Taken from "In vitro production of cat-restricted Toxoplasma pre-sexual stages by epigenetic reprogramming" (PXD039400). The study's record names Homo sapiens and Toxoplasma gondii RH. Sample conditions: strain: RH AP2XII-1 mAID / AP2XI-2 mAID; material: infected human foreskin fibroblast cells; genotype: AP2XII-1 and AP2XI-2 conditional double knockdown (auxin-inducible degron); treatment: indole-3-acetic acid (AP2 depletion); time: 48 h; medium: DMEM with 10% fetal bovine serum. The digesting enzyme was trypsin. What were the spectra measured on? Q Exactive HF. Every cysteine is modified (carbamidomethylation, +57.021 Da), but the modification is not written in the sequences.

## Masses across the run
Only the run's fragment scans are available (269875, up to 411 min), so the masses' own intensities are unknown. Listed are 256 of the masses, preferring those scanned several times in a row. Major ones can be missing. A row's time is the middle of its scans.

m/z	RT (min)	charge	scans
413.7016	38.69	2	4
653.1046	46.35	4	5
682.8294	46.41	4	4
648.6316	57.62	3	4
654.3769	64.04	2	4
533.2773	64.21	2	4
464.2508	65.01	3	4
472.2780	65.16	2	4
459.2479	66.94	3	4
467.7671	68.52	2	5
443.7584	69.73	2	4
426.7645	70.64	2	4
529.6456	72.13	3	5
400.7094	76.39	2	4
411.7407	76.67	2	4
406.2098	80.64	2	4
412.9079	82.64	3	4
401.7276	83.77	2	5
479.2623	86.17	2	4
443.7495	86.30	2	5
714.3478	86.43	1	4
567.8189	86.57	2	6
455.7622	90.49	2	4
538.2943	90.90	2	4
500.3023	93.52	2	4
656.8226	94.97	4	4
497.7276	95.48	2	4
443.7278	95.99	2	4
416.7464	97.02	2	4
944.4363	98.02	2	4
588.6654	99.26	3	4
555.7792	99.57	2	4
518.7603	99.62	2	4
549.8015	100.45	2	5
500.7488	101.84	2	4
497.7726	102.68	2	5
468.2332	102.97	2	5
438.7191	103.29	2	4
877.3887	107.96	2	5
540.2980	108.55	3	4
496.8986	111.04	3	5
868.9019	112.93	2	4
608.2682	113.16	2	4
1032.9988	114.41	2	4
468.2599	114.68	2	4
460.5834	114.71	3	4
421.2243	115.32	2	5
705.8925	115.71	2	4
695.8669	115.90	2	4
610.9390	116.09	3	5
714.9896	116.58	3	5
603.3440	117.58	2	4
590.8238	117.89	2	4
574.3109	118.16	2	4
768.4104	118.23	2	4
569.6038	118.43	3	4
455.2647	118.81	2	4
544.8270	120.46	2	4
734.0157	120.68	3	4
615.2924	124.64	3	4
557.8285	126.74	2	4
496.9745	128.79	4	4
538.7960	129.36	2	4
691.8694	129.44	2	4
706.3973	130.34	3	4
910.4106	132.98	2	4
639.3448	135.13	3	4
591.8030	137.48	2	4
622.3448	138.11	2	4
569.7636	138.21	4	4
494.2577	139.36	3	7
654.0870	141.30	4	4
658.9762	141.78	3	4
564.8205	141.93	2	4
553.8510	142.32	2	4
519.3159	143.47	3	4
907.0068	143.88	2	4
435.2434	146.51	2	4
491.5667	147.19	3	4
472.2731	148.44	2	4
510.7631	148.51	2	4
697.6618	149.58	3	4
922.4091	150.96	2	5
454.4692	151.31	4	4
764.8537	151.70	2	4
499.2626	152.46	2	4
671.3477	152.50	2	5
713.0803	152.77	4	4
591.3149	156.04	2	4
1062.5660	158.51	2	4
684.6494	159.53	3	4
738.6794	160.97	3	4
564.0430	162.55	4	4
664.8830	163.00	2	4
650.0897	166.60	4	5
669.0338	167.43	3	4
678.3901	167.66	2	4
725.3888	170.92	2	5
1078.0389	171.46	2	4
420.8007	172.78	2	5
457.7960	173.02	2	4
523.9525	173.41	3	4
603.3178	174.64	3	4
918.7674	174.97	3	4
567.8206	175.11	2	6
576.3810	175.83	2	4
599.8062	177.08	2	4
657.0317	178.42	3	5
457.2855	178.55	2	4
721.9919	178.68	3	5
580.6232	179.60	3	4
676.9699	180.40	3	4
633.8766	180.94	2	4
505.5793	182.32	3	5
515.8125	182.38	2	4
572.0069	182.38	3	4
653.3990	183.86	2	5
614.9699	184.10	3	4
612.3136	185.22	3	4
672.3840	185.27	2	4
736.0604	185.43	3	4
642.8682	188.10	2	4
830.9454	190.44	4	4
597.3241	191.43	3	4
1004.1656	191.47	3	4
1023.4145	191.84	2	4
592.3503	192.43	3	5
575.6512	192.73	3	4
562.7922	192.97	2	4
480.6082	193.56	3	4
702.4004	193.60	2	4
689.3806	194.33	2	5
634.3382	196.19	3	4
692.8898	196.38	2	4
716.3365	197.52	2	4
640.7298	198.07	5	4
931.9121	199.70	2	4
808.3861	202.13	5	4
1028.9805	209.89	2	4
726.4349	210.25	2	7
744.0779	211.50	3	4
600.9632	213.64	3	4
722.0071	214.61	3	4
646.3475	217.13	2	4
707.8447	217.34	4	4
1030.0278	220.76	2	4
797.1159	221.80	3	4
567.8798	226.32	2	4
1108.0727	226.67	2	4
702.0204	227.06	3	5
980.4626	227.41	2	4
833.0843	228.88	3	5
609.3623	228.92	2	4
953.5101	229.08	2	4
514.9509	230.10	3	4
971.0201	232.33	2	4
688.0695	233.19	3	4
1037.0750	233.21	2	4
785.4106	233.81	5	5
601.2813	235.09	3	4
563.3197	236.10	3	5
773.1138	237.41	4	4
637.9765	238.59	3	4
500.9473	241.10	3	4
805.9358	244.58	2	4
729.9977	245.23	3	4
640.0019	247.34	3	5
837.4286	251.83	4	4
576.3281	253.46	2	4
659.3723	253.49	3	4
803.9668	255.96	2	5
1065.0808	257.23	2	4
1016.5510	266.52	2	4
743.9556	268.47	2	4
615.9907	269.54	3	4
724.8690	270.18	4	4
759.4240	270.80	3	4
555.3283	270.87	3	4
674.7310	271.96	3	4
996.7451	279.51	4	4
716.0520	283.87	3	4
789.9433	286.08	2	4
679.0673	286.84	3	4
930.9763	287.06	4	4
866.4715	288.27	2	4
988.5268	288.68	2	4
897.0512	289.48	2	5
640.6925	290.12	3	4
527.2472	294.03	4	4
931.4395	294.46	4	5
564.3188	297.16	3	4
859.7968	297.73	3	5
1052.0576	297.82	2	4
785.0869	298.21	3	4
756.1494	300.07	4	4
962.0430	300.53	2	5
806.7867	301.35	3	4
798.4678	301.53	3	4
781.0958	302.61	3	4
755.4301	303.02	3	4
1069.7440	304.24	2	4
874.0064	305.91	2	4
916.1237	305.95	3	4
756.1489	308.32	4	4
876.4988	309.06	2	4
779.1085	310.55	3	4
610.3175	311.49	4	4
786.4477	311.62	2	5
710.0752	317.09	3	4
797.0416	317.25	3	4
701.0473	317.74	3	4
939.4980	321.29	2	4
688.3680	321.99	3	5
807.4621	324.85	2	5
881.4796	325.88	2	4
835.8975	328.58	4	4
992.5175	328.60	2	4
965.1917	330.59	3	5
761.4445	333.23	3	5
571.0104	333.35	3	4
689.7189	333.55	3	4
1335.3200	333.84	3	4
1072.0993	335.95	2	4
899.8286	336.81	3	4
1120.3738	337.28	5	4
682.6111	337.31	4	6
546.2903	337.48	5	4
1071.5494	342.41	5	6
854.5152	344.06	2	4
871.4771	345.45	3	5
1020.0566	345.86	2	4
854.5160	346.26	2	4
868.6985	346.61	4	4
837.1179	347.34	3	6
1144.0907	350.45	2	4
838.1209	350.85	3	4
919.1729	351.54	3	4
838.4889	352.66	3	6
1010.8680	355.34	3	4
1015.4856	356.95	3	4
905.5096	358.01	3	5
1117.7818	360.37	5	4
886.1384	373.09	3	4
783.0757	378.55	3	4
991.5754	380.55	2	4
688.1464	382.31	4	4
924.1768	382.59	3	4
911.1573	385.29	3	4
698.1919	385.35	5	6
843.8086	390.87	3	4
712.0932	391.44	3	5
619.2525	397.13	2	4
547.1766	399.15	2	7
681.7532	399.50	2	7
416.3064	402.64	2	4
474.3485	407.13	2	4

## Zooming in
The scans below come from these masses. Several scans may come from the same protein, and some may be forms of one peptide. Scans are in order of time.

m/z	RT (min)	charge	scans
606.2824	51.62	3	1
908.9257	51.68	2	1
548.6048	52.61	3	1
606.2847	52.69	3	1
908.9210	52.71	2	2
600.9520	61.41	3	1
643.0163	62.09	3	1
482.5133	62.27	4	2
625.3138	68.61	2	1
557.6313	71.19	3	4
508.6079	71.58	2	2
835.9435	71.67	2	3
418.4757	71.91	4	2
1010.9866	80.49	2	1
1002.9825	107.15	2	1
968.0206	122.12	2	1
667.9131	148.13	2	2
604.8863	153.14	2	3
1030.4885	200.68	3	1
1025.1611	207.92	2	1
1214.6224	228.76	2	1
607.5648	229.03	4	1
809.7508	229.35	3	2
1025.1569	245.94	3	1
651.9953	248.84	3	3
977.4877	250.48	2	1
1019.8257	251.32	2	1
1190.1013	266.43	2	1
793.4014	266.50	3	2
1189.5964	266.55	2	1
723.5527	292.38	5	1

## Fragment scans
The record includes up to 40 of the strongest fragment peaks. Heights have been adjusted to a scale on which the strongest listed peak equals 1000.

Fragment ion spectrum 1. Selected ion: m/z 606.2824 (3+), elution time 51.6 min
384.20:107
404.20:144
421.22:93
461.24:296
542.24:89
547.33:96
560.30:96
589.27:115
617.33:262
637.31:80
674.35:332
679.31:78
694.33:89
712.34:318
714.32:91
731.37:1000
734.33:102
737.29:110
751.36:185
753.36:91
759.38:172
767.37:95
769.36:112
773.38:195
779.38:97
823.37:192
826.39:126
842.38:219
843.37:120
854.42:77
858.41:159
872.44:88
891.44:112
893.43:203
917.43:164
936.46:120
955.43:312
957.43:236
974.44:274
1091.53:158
Identified fragments: y4 = 461.24, b5 = 542.24, y5 = 560.30, y6 = 617.33, y7 = 674.35, b7-H2O = 694.33, b7 = 712.34, y8 = 731.37, b10-CH4SO = 893.43, y10 = 917.43, b10 = 957.43
Proposed peptide: LGM(+15.99)HSLGMGGEGGGVDQAK 99%

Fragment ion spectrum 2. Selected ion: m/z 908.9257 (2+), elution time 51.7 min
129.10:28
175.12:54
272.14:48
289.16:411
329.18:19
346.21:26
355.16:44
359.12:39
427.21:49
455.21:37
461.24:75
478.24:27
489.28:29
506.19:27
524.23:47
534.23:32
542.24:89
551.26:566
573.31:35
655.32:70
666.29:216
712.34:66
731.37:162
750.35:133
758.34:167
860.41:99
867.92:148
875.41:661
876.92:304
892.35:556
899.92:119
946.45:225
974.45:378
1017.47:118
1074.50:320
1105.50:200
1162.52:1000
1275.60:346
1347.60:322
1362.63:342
The same neutral mass as scan 1, at another charge and at about the same time. Shared peaks include that scan's b5, b7, y4 and y8.
Identified fragments: y1-H2O = 129.10, y3-NH3 = 329.18, y3 = 346.21, a4 = 427.21, b4 = 455.21, y4 = 461.24, b5-CH4SO = 478.24, b5-H2O = 524.23, b5 = 542.24, b6 = 655.32, b7 = 712.34, y8 = 731.37, y16^2 = 750.35, y9 = 860.41, precursor-CH4SO^2 = 876.92, precursor-H2O^2 = 899.92, y11 = 974.45, y12 = 1105.50, y13 = 1162.52, y14 = 1275.60, y15 = 1362.63
Proposed peptide: LGM(+15.99)HSLGMGGEGGGVDQAK 99%

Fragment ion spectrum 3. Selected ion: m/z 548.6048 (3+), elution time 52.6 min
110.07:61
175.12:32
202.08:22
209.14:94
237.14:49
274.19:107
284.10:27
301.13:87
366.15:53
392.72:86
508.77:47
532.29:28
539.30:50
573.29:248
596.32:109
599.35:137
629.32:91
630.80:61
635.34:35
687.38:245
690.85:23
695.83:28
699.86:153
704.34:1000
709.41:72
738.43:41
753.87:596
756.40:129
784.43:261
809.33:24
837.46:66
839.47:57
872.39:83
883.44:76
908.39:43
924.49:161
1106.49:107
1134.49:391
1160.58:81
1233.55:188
Identified fragments: immonium H = 110.07, y1 = 175.12, a2 = 209.14, b2 = 237.14, y2 = 274.19, y8^2 = 508.77, y9^2 = 573.29, y5 = 599.35, y10^2 = 630.80, y11-NH3^2 = 695.83, y11^2 = 704.34, y6-NH3 = 738.43, y12^2 = 753.87
Proposed peptide: HVFDECTRPVEVR 99%

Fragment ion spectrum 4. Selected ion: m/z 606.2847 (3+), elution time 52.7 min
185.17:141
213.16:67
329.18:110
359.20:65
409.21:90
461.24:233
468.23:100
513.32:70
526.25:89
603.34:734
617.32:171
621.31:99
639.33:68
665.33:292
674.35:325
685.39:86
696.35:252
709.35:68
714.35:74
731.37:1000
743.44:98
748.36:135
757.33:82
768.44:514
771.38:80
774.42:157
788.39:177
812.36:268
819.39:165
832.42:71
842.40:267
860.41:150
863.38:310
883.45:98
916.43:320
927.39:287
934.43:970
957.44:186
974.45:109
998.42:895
Same neutral mass as scan 2, at another charge. A modification may sit on another residue here, which would move the fragments between the two sites. The peaks in common include that scan's y4, y8, y9 and y11.
Identified fragments: y3-NH3 = 329.18, y4 = 461.24, b5 = 526.25, y6 = 617.32, b6-H2O = 621.31, b6 = 639.33, y7 = 674.35, b7 = 696.35, y8-NH3 = 714.35, y8 = 731.37, y9-H2O = 842.40, y9 = 860.41, b10 = 957.44, y11 = 974.45
Proposed peptide: LGMHSLGM(+15.99)GGEGGGVDQAK 99%

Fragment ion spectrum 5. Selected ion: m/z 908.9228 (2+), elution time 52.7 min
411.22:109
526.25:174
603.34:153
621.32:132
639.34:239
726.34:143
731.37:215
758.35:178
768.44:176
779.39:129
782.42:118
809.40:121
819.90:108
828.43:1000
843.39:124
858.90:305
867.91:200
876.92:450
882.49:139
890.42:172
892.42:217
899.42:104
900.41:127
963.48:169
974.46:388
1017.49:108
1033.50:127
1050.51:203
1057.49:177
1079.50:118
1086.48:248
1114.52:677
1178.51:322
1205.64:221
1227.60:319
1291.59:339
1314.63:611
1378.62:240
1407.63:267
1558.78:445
The same neutral mass as scan 4, in a different charge state and at about the same time. The peaks in common include that scan's b5, b6, y8 and y11.
Identified fragments: b5 = 526.25, b6-H2O = 621.32, b6 = 639.34, y8 = 731.37, y16^2 = 758.35, b8-CH4SO = 779.39, b8 = 843.39, precursor-CH4SO^2 = 876.92, y10-H2O = 899.42, b9 = 900.41, y11 = 974.46, y12-CH4SO = 1057.49, b12-CH4SO = 1079.50, b11 = 1086.48, y13-CH4SO = 1114.52, y13 = 1178.51, y14-CH4SO = 1227.60, y14 = 1291.59, y15-CH4SO = 1314.63, y15 = 1378.62, b16-CH4SO = 1407.63
Proposed peptide: LGMHSLGM(+15.99)GGEGGGVDQAK 90%

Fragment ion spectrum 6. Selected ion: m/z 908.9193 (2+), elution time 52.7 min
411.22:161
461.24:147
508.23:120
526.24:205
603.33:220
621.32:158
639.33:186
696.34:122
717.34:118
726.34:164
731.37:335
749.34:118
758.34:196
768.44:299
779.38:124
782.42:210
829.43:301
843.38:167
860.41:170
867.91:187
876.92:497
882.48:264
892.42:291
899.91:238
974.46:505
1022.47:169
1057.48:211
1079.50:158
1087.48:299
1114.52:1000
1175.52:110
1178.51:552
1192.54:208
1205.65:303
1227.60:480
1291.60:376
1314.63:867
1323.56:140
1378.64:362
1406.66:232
Same precursor as scan 5 and at about the same time. Recurring here: scan 5's b6, b8, y8, y11, y13, y14, y15 and y16^2.
Identified fragments: y4 = 461.24, b5-H2O = 508.23, b5 = 526.24, b6-H2O = 621.32, b6 = 639.33, y16-CH4SO^2 = 726.34, y8 = 731.37, y16-H2O^2 = 749.34, y16^2 = 758.34, b8 = 843.38, y9 = 860.41, precursor-CH4SO^2 = 876.92, precursor-H2O^2 = 899.91, y11 = 974.46, b11-CH4SO = 1022.47, b12-CH4SO = 1079.50, y13-CH4SO = 1114.52, y13 = 1178.51, y14-CH4SO = 1227.60, y14 = 1291.60, y15-CH4SO = 1314.63, y15 = 1378.64
Proposed peptide: LGMHSLGM(+15.99)GGEGGGVDQAK 99%

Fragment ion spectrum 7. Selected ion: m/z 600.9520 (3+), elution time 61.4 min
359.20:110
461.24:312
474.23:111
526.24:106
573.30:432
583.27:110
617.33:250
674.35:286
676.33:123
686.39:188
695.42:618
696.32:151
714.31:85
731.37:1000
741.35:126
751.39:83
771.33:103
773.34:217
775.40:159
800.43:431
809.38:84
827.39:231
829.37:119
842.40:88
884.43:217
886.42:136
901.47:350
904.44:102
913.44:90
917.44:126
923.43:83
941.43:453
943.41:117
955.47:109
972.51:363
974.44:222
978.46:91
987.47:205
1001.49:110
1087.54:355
Compared with scan 6, the neutral mass is about 15.99 Da lighter. Shared peaks include scan 6's b5, y4, y8 and y11. Shifted by that mass: scan 6's b8 to 827.39.
Identified fragments: y4 = 461.24, b5 = 526.24, y6 = 617.33, y7 = 674.35, y8 = 731.37, y16-H2O^2 = 741.35, b8-H2O = 809.38, b8 = 827.39, y9-H2O = 842.40, a10 = 913.44, y10 = 917.44, b10-H2O = 923.43, b10 = 941.43, y11 = 974.44
Proposed peptide: LGMHSLGMGGEGGGVDQAK 90%
Another precursor seems to contribute: LDATNIVDSPR (2+), giving y3 = 359.20, y4 = 474.23, y5 = 573.30, y6 = 686.39, y7 = 800.43, y8 = 901.47, y9 = 972.51, y10 = 1087.54

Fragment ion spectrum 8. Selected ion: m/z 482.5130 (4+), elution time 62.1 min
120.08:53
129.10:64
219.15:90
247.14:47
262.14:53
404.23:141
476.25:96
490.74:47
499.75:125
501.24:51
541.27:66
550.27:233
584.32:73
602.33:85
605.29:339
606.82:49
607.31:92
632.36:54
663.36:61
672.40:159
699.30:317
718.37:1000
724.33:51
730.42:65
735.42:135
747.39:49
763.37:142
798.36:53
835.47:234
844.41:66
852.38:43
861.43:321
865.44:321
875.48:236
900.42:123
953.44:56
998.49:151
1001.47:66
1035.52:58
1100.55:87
Identified fragments: immonium F = 120.08, y1-H2O = 129.10, y2 = 262.14, b4 = 404.23, y8-H2O^2 = 490.74, y8^2 = 499.75, y9-H2O^2 = 541.27, y9^2 = 550.27, b6-H2O = 584.32, b6 = 602.33, y10^2 = 606.82, y5 = 632.36, y11^2 = 663.36, y6 = 747.39, y7-NH3 = 844.41, y7 = 861.43, y8 = 998.49
Proposed peptide: AGKFPTLITHNDKLEDK 99%

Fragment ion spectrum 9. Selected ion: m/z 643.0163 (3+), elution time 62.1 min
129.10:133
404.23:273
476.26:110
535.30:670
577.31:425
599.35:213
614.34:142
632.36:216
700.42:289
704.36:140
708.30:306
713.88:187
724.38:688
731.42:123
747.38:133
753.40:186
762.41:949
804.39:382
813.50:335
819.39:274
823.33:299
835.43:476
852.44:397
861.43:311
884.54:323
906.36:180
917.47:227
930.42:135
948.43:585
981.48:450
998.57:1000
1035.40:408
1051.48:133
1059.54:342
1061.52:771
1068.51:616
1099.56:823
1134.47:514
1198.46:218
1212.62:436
The same neutral mass as scan 8, in a different charge state and at about the same time. Recurring here: that scan's b4, y5, y6 and y7.
Identified fragments: y1-H2O = 129.10, b4 = 404.23, y5 = 632.36, y12^2 = 713.88, y6 = 747.38, y13-H2O^2 = 753.40, y13^2 = 762.41, y7 = 861.43, y8-NH3 = 981.48, y10 = 1212.62
Proposed peptide: AGKFPTLITHNDKLEDK 90%
Another precursor seems to contribute: IHVANPVVEM(+15.99)DGDEMTR (3+), giving b5 = 535.30, y6 = 708.30, b7 = 731.42, y7 = 823.33

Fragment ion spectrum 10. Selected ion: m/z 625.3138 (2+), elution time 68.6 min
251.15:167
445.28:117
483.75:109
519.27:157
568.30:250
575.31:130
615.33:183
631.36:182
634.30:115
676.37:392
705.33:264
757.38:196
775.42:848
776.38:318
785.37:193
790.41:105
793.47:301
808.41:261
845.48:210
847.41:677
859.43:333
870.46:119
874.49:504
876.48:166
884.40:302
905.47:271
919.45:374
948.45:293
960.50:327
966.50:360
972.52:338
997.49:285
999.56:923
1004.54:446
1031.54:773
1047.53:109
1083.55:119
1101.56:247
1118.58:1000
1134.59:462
Identified fragments: y4 = 519.27, y5 = 634.30, y6 = 705.33, y7 = 776.38, y8 = 847.41, y9 = 960.50, y10 = 1047.53, y11 = 1118.58
Proposed peptide: MASLAAADACIR 90%

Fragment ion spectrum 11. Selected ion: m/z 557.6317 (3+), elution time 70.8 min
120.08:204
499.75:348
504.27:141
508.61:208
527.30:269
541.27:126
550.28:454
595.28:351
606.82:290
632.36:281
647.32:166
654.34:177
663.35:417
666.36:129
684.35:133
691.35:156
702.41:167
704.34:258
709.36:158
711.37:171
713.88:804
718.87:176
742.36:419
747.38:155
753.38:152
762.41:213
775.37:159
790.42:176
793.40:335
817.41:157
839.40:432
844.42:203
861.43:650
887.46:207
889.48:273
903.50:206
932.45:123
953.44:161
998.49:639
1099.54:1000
Compared with scan 8, this peptide measures about 256.15 Da lighter. The peaks in common include scan 8's y5, y6, y7, y8, y8^2, y9^2, y10^2 and y11^2.
Identified fragments: immonium F = 120.08, y8^2 = 499.75, y4 = 504.27, y13^3 = 508.61, y9-H2O^2 = 541.27, y9^2 = 550.28, y10^2 = 606.82, y5 = 632.36, y11^2 = 663.35, y12^2 = 713.88, y6 = 747.38, y13^2 = 762.41, y7 = 861.43, y8 = 998.49, y9 = 1099.54
Proposed peptide: FPTLITHNDKLEDK 99%

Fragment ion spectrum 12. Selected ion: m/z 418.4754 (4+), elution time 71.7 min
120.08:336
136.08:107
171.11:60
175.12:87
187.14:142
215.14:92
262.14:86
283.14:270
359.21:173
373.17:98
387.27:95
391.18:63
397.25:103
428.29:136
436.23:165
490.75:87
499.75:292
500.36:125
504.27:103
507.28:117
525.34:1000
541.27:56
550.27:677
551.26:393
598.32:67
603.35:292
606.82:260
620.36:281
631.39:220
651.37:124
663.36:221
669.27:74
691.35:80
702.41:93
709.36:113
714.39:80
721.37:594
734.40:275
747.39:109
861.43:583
Same neutral mass as scan 11, in a different charge state. Shared peaks include that scan's y4, y6, y7, y8^2, y9^2, y10^2 and y11^2.
Identified fragments: immonium F = 120.08, y2 = 262.14, y3-H2O = 373.17, y3 = 391.18, y8-H2O^2 = 490.75, y8^2 = 499.75, y4 = 504.27, y9-H2O^2 = 541.27, y9^2 = 550.27, y10^2 = 606.82, y11^2 = 663.36, y6 = 747.39, y7 = 861.43
Proposed peptide: FPTLITHNDKLEDK 99%

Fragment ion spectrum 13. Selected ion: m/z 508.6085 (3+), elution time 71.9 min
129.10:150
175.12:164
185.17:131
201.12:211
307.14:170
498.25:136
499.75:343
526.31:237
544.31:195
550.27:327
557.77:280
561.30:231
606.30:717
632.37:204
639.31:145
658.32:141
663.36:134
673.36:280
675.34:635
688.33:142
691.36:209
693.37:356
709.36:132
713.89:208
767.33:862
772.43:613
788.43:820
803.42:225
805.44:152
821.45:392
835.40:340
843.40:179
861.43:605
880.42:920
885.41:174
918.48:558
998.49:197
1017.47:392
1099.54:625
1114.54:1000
Compared with scan 12, this peptide measures about 147.07 Da lighter. Shared peaks include that scan's y7, y8^2, y9^2 and y11^2.
Identified fragments: y1-H2O = 129.10, y8^2 = 499.75, y9^2 = 550.27, y5 = 632.37, y11^2 = 663.36, y12^2 = 713.89, y7 = 861.43, y8 = 998.49, y9 = 1099.54
Proposed peptide: PTLITHNDKLEDK 90% or IVVPPHLGYGEEGR at M+1 5%
More than one peptide fits the precursor and some of the fragments.

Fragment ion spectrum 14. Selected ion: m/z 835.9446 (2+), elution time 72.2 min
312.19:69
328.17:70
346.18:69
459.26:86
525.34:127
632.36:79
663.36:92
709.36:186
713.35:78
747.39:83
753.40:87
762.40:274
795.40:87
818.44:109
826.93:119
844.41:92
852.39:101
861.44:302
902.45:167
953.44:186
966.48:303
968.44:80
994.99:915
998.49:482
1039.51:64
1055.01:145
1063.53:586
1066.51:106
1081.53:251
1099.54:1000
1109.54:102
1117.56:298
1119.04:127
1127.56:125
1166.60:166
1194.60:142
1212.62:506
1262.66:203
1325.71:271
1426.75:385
Same neutral mass as scan 11, in a different charge state. The peaks in common include scan 11's y5, y6, y7, y8, y9, y11^2 and y13^2.
Identified fragments: int PTL = 312.19, b3-H2O = 328.17, b3 = 346.18, b4 = 459.26, y5 = 632.36, y11^2 = 663.36, y6 = 747.39, y13-H2O^2 = 753.40, y13^2 = 762.40, precursor-H2O^2 = 826.93, y7-NH3 = 844.41, y7 = 861.44, y8 = 998.49, y9-H2O = 1081.53, y9 = 1099.54, y10-H2O = 1194.60, y10 = 1212.62, y11 = 1325.71, y12 = 1426.75
Proposed peptide: FPTLITHNDKLEDK 99%

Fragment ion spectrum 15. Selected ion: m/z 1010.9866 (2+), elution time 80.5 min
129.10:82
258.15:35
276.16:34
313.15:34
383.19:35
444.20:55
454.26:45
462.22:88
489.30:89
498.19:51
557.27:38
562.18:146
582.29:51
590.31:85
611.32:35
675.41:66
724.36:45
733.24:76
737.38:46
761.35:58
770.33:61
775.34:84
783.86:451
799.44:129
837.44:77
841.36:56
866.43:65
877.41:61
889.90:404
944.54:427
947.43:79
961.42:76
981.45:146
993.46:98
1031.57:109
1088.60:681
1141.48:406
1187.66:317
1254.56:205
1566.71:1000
Identified fragments: y1-H2O = 129.10, int GTV = 258.15, y5 = 489.30, b4-CH4SO = 498.19, b4 = 562.18, y7 = 675.41, b6 = 733.24, y10 = 944.54, y11 = 1031.57, y12 = 1088.60, y13 = 1187.66
Proposed peptide: (+42.01)-M(+15.99)ENENGTVGSPTASVAALSK 90%

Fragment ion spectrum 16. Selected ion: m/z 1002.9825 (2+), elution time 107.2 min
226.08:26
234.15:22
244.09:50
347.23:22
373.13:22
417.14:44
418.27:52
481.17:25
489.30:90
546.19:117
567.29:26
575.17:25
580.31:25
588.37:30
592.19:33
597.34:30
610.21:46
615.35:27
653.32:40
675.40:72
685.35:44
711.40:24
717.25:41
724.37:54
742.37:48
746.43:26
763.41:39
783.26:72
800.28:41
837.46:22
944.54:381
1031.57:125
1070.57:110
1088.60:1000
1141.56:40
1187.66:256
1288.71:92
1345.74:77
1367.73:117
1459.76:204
Relative to scan 15, the neutral mass is about 16.01 Da lighter. Recurring here: scan 15's y5, y7, y10, y11, y12 and y13. Shifted by that mass: that scan's b4 to 546.19.
Identified fragments: int EN-H2O = 226.08, y2 = 234.15, int EN = 244.09, y3 = 347.23, int ENE = 373.13, b3 = 417.14, y4 = 418.27, y5 = 489.30, b4 = 546.19, y6 = 588.37, y7 = 675.40, b6 = 717.25, b7-H2O = 800.28, y10 = 944.54, y11 = 1031.57, y12-H2O = 1070.57, y12 = 1088.60, y13 = 1187.66, y14 = 1288.71, y15 = 1345.74, y16 = 1459.76
Proposed peptide: (+42.01)-MENENGTVGSPTASVAALSK 99%

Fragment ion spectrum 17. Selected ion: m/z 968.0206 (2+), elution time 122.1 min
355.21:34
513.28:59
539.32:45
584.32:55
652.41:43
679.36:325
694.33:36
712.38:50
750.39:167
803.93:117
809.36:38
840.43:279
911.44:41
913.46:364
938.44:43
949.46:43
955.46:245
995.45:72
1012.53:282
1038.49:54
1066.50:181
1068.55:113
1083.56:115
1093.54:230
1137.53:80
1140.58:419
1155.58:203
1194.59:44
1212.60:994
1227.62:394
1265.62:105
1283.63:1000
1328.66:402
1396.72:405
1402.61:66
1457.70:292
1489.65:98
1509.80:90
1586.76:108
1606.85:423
Identified fragments: y3 = 355.21, y5 = 513.28, b6 = 539.32, y6 = 584.32, b7 = 652.41, y7 = 712.38, y17^2 = 803.93, y9 = 840.43, y10-NH3 = 938.44, y10 = 955.46, y11 = 1068.55, y12 = 1155.58, y13-H2O = 1194.59, y13 = 1212.60, y14-H2O = 1265.62, y14 = 1283.63, y15 = 1396.72, b17 = 1509.80, y17 = 1606.85
Proposed peptide: GLASPLLAGSLDGAQASAHAK 99%
Another precursor seems to contribute: DCAEETSGAVYAPYFPR (2+), giving y5 = 679.36, y6 = 750.39, y7 = 913.46, y8 = 1012.53, y10 = 1140.58, y11 = 1227.62, y12 = 1328.66, y13 = 1457.70, y14 = 1586.76

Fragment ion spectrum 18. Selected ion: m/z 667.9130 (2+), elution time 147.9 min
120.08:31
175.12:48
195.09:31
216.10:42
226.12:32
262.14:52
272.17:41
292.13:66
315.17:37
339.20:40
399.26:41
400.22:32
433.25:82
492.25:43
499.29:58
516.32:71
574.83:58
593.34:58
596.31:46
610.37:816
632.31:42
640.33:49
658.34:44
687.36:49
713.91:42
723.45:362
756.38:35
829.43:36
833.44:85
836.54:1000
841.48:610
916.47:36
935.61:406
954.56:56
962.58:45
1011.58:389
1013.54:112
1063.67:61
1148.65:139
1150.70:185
Identified fragments: y1 = 175.12, int SQ = 216.10, int PQ = 226.12, y2 = 272.17, int SQV = 315.17, int IPQ = 339.20, b4 = 400.22, b5 = 499.29, y5-NH3 = 593.34, y5 = 610.37, y6 = 723.45, y7 = 836.54, y8 = 935.61, y10 = 1150.70
Proposed peptide: LASQVLIPQIPR 99%

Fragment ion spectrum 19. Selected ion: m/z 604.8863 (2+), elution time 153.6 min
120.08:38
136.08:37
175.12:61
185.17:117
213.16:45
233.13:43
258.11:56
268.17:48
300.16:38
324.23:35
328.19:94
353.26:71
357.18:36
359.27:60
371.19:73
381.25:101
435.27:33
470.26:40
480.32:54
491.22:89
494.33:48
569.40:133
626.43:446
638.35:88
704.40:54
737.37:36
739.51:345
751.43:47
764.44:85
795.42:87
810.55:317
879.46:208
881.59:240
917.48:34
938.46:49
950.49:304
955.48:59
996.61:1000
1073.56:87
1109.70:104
Identified fragments: a2 = 185.17, b2 = 213.16, int DAA = 258.11, int LGP = 268.17, int LDA = 300.16, int PII = 324.23, b3 = 328.19, y3 = 359.27, int LDAA = 371.19, int LGPI = 381.25, b5 = 470.26, y5 = 569.40, y6 = 626.43, y7 = 739.51, y8 = 810.55, y9 = 881.59, y10 = 996.61, y11 = 1109.70
Proposed peptide: VLDAALGPIIVK 99%

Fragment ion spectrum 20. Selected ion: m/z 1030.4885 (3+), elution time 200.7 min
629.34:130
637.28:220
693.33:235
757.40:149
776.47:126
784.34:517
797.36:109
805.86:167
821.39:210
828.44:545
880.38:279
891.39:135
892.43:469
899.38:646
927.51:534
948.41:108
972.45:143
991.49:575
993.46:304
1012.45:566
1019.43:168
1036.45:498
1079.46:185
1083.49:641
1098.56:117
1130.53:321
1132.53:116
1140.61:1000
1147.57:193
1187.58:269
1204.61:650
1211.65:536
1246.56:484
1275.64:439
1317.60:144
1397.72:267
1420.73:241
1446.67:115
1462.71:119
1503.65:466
Identified fragments: y7 = 693.33, y8-CH4SO = 757.40, b16-H2O^2 = 805.86, y8 = 821.39, y9 = 892.43, y10 = 991.49, y13-CH4SO = 1140.61, y12 = 1147.57, y13-NH3 = 1187.58, y13 = 1204.61, y14-CH4SO = 1211.65, y14 = 1275.64, y15-CH4SO = 1397.72
Proposed peptide: QQQM(+15.99)AGGQHNFGGLGTWAGGVVAQGLSGM(+15.99)GR 60%

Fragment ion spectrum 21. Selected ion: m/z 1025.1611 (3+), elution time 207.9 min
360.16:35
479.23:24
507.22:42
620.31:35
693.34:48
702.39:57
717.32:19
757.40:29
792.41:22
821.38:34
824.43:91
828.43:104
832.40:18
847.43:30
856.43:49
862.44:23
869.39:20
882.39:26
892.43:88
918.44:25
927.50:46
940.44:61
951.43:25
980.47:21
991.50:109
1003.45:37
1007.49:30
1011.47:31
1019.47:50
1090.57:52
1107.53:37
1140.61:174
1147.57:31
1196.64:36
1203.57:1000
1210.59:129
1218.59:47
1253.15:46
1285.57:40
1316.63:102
Identified fragments: y7 = 693.34, y8-CH4SO = 757.40, y8 = 821.38, y9-CH4SO = 828.43, y9 = 892.43, y10-CH4SO = 927.50, y10 = 991.50, precursor-NH3^3 = 1019.47, y11 = 1090.57, y13-CH4SO = 1140.61, b25-H2O^2 = 1210.59
Proposed peptide: QQQMAGGQHNFGGLGTWAGGVVAQGLSGM(+15.99)GR 60%

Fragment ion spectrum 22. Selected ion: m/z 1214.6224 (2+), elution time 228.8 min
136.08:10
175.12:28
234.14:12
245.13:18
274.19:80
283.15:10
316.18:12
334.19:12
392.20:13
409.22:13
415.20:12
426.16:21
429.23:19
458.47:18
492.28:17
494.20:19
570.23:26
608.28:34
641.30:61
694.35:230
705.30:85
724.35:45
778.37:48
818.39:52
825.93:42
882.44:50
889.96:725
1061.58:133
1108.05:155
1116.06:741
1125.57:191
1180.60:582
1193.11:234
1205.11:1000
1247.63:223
Identified fragments: y1 = 175.12, y2 = 274.19, b3-H2O = 316.18, b3 = 334.19, y6 = 694.35, b7 = 778.37, y15^2 = 889.96, y19^2 = 1116.06, y10 = 1180.60, precursor-H2O^2 = 1205.11, b11 = 1247.63
Proposed peptide: VPHTVDEEALRPIFESFGEVR at M+1 90%

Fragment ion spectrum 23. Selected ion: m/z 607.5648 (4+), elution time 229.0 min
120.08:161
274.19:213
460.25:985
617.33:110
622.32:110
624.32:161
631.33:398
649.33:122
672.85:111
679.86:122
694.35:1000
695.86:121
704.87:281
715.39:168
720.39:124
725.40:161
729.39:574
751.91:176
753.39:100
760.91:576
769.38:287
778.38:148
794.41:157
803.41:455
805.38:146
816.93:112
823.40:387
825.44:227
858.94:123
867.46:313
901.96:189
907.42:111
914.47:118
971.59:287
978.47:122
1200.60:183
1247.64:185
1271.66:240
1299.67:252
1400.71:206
Identified fragments: immonium F = 120.08, y2 = 274.19, y4 = 460.25, b11^2 = 624.32, b6 = 649.33, b12^2 = 672.85, y6 = 694.35, b13-H2O^2 = 720.39, y12^2 = 725.40, b13^2 = 729.39, y13-H2O^2 = 751.91, y13^2 = 760.91, b7 = 778.38, b14-NH3^2 = 794.41, y7-H2O = 805.38, y14-NH3^2 = 816.93, y7 = 823.40, y14^2 = 825.44, b15-NH3^2 = 858.94, b15^2 = 867.46, b16-H2O^2 = 901.96, b8 = 907.42, b11 = 1247.64
Proposed peptide: VPHTVDEEALRPIFESFGEVR 99%

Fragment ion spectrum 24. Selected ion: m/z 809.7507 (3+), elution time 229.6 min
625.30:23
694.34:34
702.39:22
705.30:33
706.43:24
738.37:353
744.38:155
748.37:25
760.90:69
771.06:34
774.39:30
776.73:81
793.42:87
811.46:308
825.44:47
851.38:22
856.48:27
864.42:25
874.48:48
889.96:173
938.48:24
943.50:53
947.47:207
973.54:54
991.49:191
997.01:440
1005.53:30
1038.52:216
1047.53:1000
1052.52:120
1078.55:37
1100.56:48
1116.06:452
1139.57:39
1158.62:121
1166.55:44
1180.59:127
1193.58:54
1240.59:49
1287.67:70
The same neutral mass as scan 23, at another charge. Recurring here: that scan's y6, y13^2 and y14^2.
Identified fragments: y6 = 694.34, y19^3 = 744.38, y13^2 = 760.90, y20^3 = 776.73, y14^2 = 825.44, y15^2 = 889.96, y16-H2O^2 = 938.48, y16^2 = 947.47, y17^2 = 997.01, y18-H2O^2 = 1038.52, y18^2 = 1047.53, y19^2 = 1116.06, y10 = 1180.59
Proposed peptide: VPHTVDEEALRPIFESFGEVR 90%

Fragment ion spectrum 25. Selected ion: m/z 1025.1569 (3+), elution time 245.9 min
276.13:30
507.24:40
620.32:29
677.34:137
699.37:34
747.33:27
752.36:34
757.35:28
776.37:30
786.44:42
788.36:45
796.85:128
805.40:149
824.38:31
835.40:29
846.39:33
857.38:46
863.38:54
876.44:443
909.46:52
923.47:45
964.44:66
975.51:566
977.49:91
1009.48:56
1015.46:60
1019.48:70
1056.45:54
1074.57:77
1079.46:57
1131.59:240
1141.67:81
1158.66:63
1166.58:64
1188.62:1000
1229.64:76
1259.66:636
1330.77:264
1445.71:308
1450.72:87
Identified fragments: y5 = 507.24, y6 = 620.32, y7 = 677.34, y8 = 805.40, y9 = 876.44, y10 = 975.51, precursor-NH3^3 = 1019.48, y11 = 1074.57, y12 = 1131.59, y13 = 1188.62, y14 = 1259.66
Proposed peptide: QQQM(+15.99)AGGQHNFGGLGTWAGGVVAQGLSGMGR 90%

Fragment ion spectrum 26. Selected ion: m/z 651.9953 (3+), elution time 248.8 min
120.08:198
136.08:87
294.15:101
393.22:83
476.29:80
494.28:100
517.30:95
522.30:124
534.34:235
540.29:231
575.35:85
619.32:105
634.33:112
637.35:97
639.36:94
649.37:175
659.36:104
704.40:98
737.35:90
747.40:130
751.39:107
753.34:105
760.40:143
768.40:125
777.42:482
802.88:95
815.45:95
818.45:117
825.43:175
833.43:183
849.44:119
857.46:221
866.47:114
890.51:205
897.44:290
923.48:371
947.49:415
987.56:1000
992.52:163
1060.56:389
Identified fragments: immonium F = 120.08, immonium Y = 136.08, y2 = 294.15, y3 = 393.22, y4-CH4SO = 476.29, y4 = 540.29, y5-CH4SO = 575.35, b5-H2O = 619.32, y5 = 639.36, y6-CH4SO = 704.40, y6 = 768.40, y7 = 897.44
Proposed peptide: LFFQTYGTVEEVFVM(+15.99)K 90%

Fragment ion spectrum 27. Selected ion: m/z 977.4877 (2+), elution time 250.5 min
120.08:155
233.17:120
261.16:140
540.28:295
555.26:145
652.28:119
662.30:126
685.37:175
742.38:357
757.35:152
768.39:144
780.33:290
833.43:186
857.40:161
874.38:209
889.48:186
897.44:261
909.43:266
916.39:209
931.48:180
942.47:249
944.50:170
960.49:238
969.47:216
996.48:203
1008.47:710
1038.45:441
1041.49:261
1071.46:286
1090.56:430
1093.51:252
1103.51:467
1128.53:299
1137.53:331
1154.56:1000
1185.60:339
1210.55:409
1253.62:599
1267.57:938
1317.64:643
The same neutral mass as scan 26, at another charge, but 2 min later. The peaks in common include that scan's y4, y6 and y7.
Identified fragments: immonium F = 120.08, a2 = 233.17, b2 = 261.16, y4 = 540.28, y6 = 768.39, y7 = 897.44, y10-NH3 = 1137.53, y10 = 1154.56, y11 = 1317.64
Proposed peptide: LFFQTYGTVEEVFVM(+15.99)K 90%

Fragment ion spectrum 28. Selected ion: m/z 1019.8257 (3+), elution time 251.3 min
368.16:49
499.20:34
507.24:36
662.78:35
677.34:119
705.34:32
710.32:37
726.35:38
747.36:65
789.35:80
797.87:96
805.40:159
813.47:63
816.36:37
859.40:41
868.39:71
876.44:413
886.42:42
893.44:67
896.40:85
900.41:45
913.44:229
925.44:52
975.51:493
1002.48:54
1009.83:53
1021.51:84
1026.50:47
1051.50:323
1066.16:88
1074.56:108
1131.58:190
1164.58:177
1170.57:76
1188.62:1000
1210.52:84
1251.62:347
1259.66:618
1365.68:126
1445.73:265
Relative to scan 25, the neutral mass is about 15.99 Da lighter. Recurring here: that scan's y7, y8, y9, y10, y11, y12, y13 and y14.
Identified fragments: b3-NH3 = 368.16, b4-NH3 = 499.20, y5 = 507.24, b13-NH3^2 = 662.78, y7 = 677.34, b16-H2O^2 = 797.87, y8 = 805.40, y9-NH3 = 859.40, y9 = 876.44, y10 = 975.51, y11 = 1074.56, y12 = 1131.58, y24-NH3^2 = 1170.57, y13 = 1188.62, b11-NH3 = 1210.52, y14 = 1259.66, y15 = 1445.73
Proposed peptide: QQQMAGGQHNFGGLGTWAGGVVAQGLSGMGR 90%

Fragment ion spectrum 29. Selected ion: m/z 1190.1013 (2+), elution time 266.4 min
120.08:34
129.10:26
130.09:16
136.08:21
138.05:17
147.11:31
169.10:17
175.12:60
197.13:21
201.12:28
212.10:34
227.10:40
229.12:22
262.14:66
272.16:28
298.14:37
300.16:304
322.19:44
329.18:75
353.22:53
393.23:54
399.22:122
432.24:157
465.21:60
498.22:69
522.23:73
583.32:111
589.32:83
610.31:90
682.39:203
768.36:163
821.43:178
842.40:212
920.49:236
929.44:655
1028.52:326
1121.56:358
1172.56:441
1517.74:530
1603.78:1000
Identified fragments: immonium F = 120.08, y1-H2O = 129.10, y1-NH3 = 130.09, y1 = 147.11, int DL-CO = 201.12, int DL = 229.12, y2 = 262.14, a3 = 272.16, b3 = 300.16, int HIA = 322.19, int VQT = 329.18, b4 = 399.22, y4 = 432.24, b6-H2O = 610.31, y6 = 682.39, y7 = 842.40, y8 = 929.44, y9 = 1028.52, y15 = 1603.78
Proposed peptide: ADLVQTFSGFGNIVSCHIAVDK at M+1 90%

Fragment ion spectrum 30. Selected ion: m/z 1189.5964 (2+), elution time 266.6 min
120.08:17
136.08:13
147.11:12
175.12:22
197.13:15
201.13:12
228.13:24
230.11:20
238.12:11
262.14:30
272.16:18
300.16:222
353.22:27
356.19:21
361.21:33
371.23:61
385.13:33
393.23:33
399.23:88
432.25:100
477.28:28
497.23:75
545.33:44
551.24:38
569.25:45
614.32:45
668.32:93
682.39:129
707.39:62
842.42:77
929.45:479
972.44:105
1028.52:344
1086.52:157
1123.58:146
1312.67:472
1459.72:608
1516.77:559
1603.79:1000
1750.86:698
Identified fragments: immonium F = 120.08, y1 = 147.11, int VQ = 228.13, int QT = 230.11, y2 = 262.14, a3 = 272.16, b3 = 300.16, y3 = 361.21, a4 = 371.23, int SCH = 385.13, b4 = 399.23, y4 = 432.25, y5 = 545.33, y6 = 682.39, y7 = 842.42, y8 = 929.45, y9 = 1028.52, y10-H2O = 1123.58, y12 = 1312.67, y13 = 1459.72, y14 = 1516.77, y15 = 1603.79, y16 = 1750.86
Proposed peptide: ADLVQTFSGFGNIVSCHIAVDK 99%

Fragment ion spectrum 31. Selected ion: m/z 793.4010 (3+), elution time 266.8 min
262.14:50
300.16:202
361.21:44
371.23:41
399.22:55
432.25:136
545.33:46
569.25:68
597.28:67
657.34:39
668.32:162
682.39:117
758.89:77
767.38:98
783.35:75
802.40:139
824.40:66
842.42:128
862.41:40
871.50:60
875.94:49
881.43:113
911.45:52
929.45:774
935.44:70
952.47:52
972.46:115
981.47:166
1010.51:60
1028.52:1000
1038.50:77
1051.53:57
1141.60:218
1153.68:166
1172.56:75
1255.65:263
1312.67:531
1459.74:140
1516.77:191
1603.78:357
The same neutral mass as scan 30, in a different charge state and at about the same time. Recurring here: that scan's y6, y7, y8, y9, y12, y13, y14 and y15.
Identified fragments: y2 = 262.14, b3 = 300.16, y3 = 361.21, a4 = 371.23, b4 = 399.22, y4 = 432.25, y5 = 545.33, y6 = 682.39, y14^2 = 758.89, y15^2 = 802.40, y7-H2O = 824.40, y7 = 842.42, y16^2 = 875.94, y8-H2O = 911.45, y8 = 929.45, y18-H2O^2 = 981.47, y9-H2O = 1010.51, y9 = 1028.52, y10 = 1141.60, y11 = 1255.65, y12 = 1312.67, y13 = 1459.74, y14 = 1516.77, y15 = 1603.78
Proposed peptide: ADLVQTFSGFGNIVSCHIAVDK 99%

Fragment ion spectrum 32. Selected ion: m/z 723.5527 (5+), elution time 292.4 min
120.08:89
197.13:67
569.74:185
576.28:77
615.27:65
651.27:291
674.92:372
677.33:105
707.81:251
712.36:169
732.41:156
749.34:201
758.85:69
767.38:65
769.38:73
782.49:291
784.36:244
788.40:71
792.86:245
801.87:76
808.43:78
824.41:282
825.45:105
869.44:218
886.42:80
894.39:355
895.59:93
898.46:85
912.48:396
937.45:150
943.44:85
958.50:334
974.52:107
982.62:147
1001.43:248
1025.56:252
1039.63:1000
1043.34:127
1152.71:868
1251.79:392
Identified fragments: immonium F = 120.08, b9^2 = 569.74, b10^2 = 651.27, b11^2 = 707.81, y6 = 712.36, y13^2 = 732.41, b12-H2O^2 = 749.34, b13-H2O^2 = 792.86, y7 = 825.45, b15^2 = 894.39, y8 = 912.48, y9 = 1025.56
Proposed peptide: LRQEEDDDHYITSANFSEPVELLSLAEDLHK 90%

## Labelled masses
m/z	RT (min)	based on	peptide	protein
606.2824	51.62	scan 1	LGM(+15.99)HSLGMGGEGGGVDQAK	RNA recognition motif domain-containing protein (B9PGV5)
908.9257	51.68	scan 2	LGM(+15.99)HSLGMGGEGGGVDQAK	RNA recognition motif domain-containing protein (B9PGV5)
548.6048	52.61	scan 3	HVFDECTRPVEVR	RNA recognition motif domain-containing protein (B9PGV5)
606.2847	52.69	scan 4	LGMHSLGM(+15.99)GGEGGGVDQAK	RNA recognition motif domain-containing protein (B9PGV5)
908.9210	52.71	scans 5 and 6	LGMHSLGM(+15.99)GGEGGGVDQAK	RNA recognition motif domain-containing protein (B9PGV5)
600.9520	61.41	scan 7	LGMHSLGMGGEGGGVDQAK	RNA recognition motif domain-containing protein (B9PGV5)
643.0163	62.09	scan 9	AGKFPTLITHNDKLEDK	Ribosomal protein (B9PZT4)
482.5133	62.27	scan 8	AGKFPTLITHNDKLEDK	Ribosomal protein (B9PZT4)
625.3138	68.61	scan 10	MASLAAADACIR	RNA recognition motif domain-containing protein (B9PGV5)
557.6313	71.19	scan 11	FPTLITHNDKLEDK	Ribosomal protein (B9PZT4)
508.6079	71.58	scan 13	PTLITHNDKLEDK	Ribosomal protein (B9PZT4)
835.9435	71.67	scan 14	FPTLITHNDKLEDK	Ribosomal protein (B9PZT4)
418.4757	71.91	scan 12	FPTLITHNDKLEDK	Ribosomal protein (B9PZT4)
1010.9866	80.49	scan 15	(+42.01)-M(+15.99)ENENGTVGSPTASVAALSK	RNA recognition motif domain-containing protein (B9PGV5)
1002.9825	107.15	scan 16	(+42.01)-MENENGTVGSPTASVAALSK	RNA recognition motif domain-containing protein (B9PGV5)
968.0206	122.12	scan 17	GLASPLLAGSLDGAQASAHAK	RNA recognition motif domain-containing protein (B9PGV5)
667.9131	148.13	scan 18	LASQVLIPQIPR	Ribosomal protein (B9PZT4)
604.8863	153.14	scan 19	VLDAALGPIIVK	RNA recognition motif domain-containing protein (B9PGV5)
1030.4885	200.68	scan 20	QQQM(+15.99)AGGQHNFGGLGTWAGGVVAQGLSGM(+15.99)GR (uncertain)	RNA recognition motif domain-containing protein (B9PGV5), if the peptide is right
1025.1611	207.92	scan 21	QQQMAGGQHNFGGLGTWAGGVVAQGLSGM(+15.99)GR (uncertain)	RNA recognition motif domain-containing protein (B9PGV5), if the peptide is right
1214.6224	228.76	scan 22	VPHTVDEEALRPIFESFGEVR at M+1	RNA recognition motif domain-containing protein (B9PGV5)
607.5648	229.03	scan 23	VPHTVDEEALRPIFESFGEVR	RNA recognition motif domain-containing protein (B9PGV5)
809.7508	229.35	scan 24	VPHTVDEEALRPIFESFGEVR	RNA recognition motif domain-containing protein (B9PGV5)
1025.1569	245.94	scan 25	QQQM(+15.99)AGGQHNFGGLGTWAGGVVAQGLSGMGR	RNA recognition motif domain-containing protein (B9PGV5)
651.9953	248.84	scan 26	LFFQTYGTVEEVFVM(+15.99)K	RNA recognition motif domain-containing protein (B9PGV5)
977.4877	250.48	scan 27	LFFQTYGTVEEVFVM(+15.99)K	RNA recognition motif domain-containing protein (B9PGV5)
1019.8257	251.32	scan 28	QQQMAGGQHNFGGLGTWAGGVVAQGLSGMGR	RNA recognition motif domain-containing protein (B9PGV5)
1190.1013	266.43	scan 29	ADLVQTFSGFGNIVSCHIAVDK at M+1	RNA recognition motif domain-containing protein (B9PGV5)
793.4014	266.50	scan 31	ADLVQTFSGFGNIVSCHIAVDK	RNA recognition motif domain-containing protein (B9PGV5)
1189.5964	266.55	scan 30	ADLVQTFSGFGNIVSCHIAVDK	RNA recognition motif domain-containing protein (B9PGV5)
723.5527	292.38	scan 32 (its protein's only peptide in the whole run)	LRQEEDDDHYITSANFSEPVELLSLAEDLHK	Putative DNA double-strand break repair rad50 ATPase (V4Z6A3) (rests on one peptide)

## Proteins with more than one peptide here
- Scans 1, 2, 3, 4, 5, 6, 7, 10, 15, 16, 17, 19, 22, 23, 24, 25, 26, 27, 28, 29, 30 and 31: 10 peptides of RNA recognition motif domain-containing protein (BN1205_015220, B9PGV5, Toxoplasma gondii). These scans cover residues 1-20, 23-43, 109-129, 150-161, 168-179, 188-206, 223-238, 270-282, 291-321 and 422-443 of its 648 residues. Scans 20 and 21 may belong here too.
- Scans 8, 9, 11, 12, 13, 14 and 18: 4 peptides of Ribosomal protein (BN1205_030320, B9PZT4, Toxoplasma gondii). These scans cover residues 110-121 and 130-146 of its 217 residues.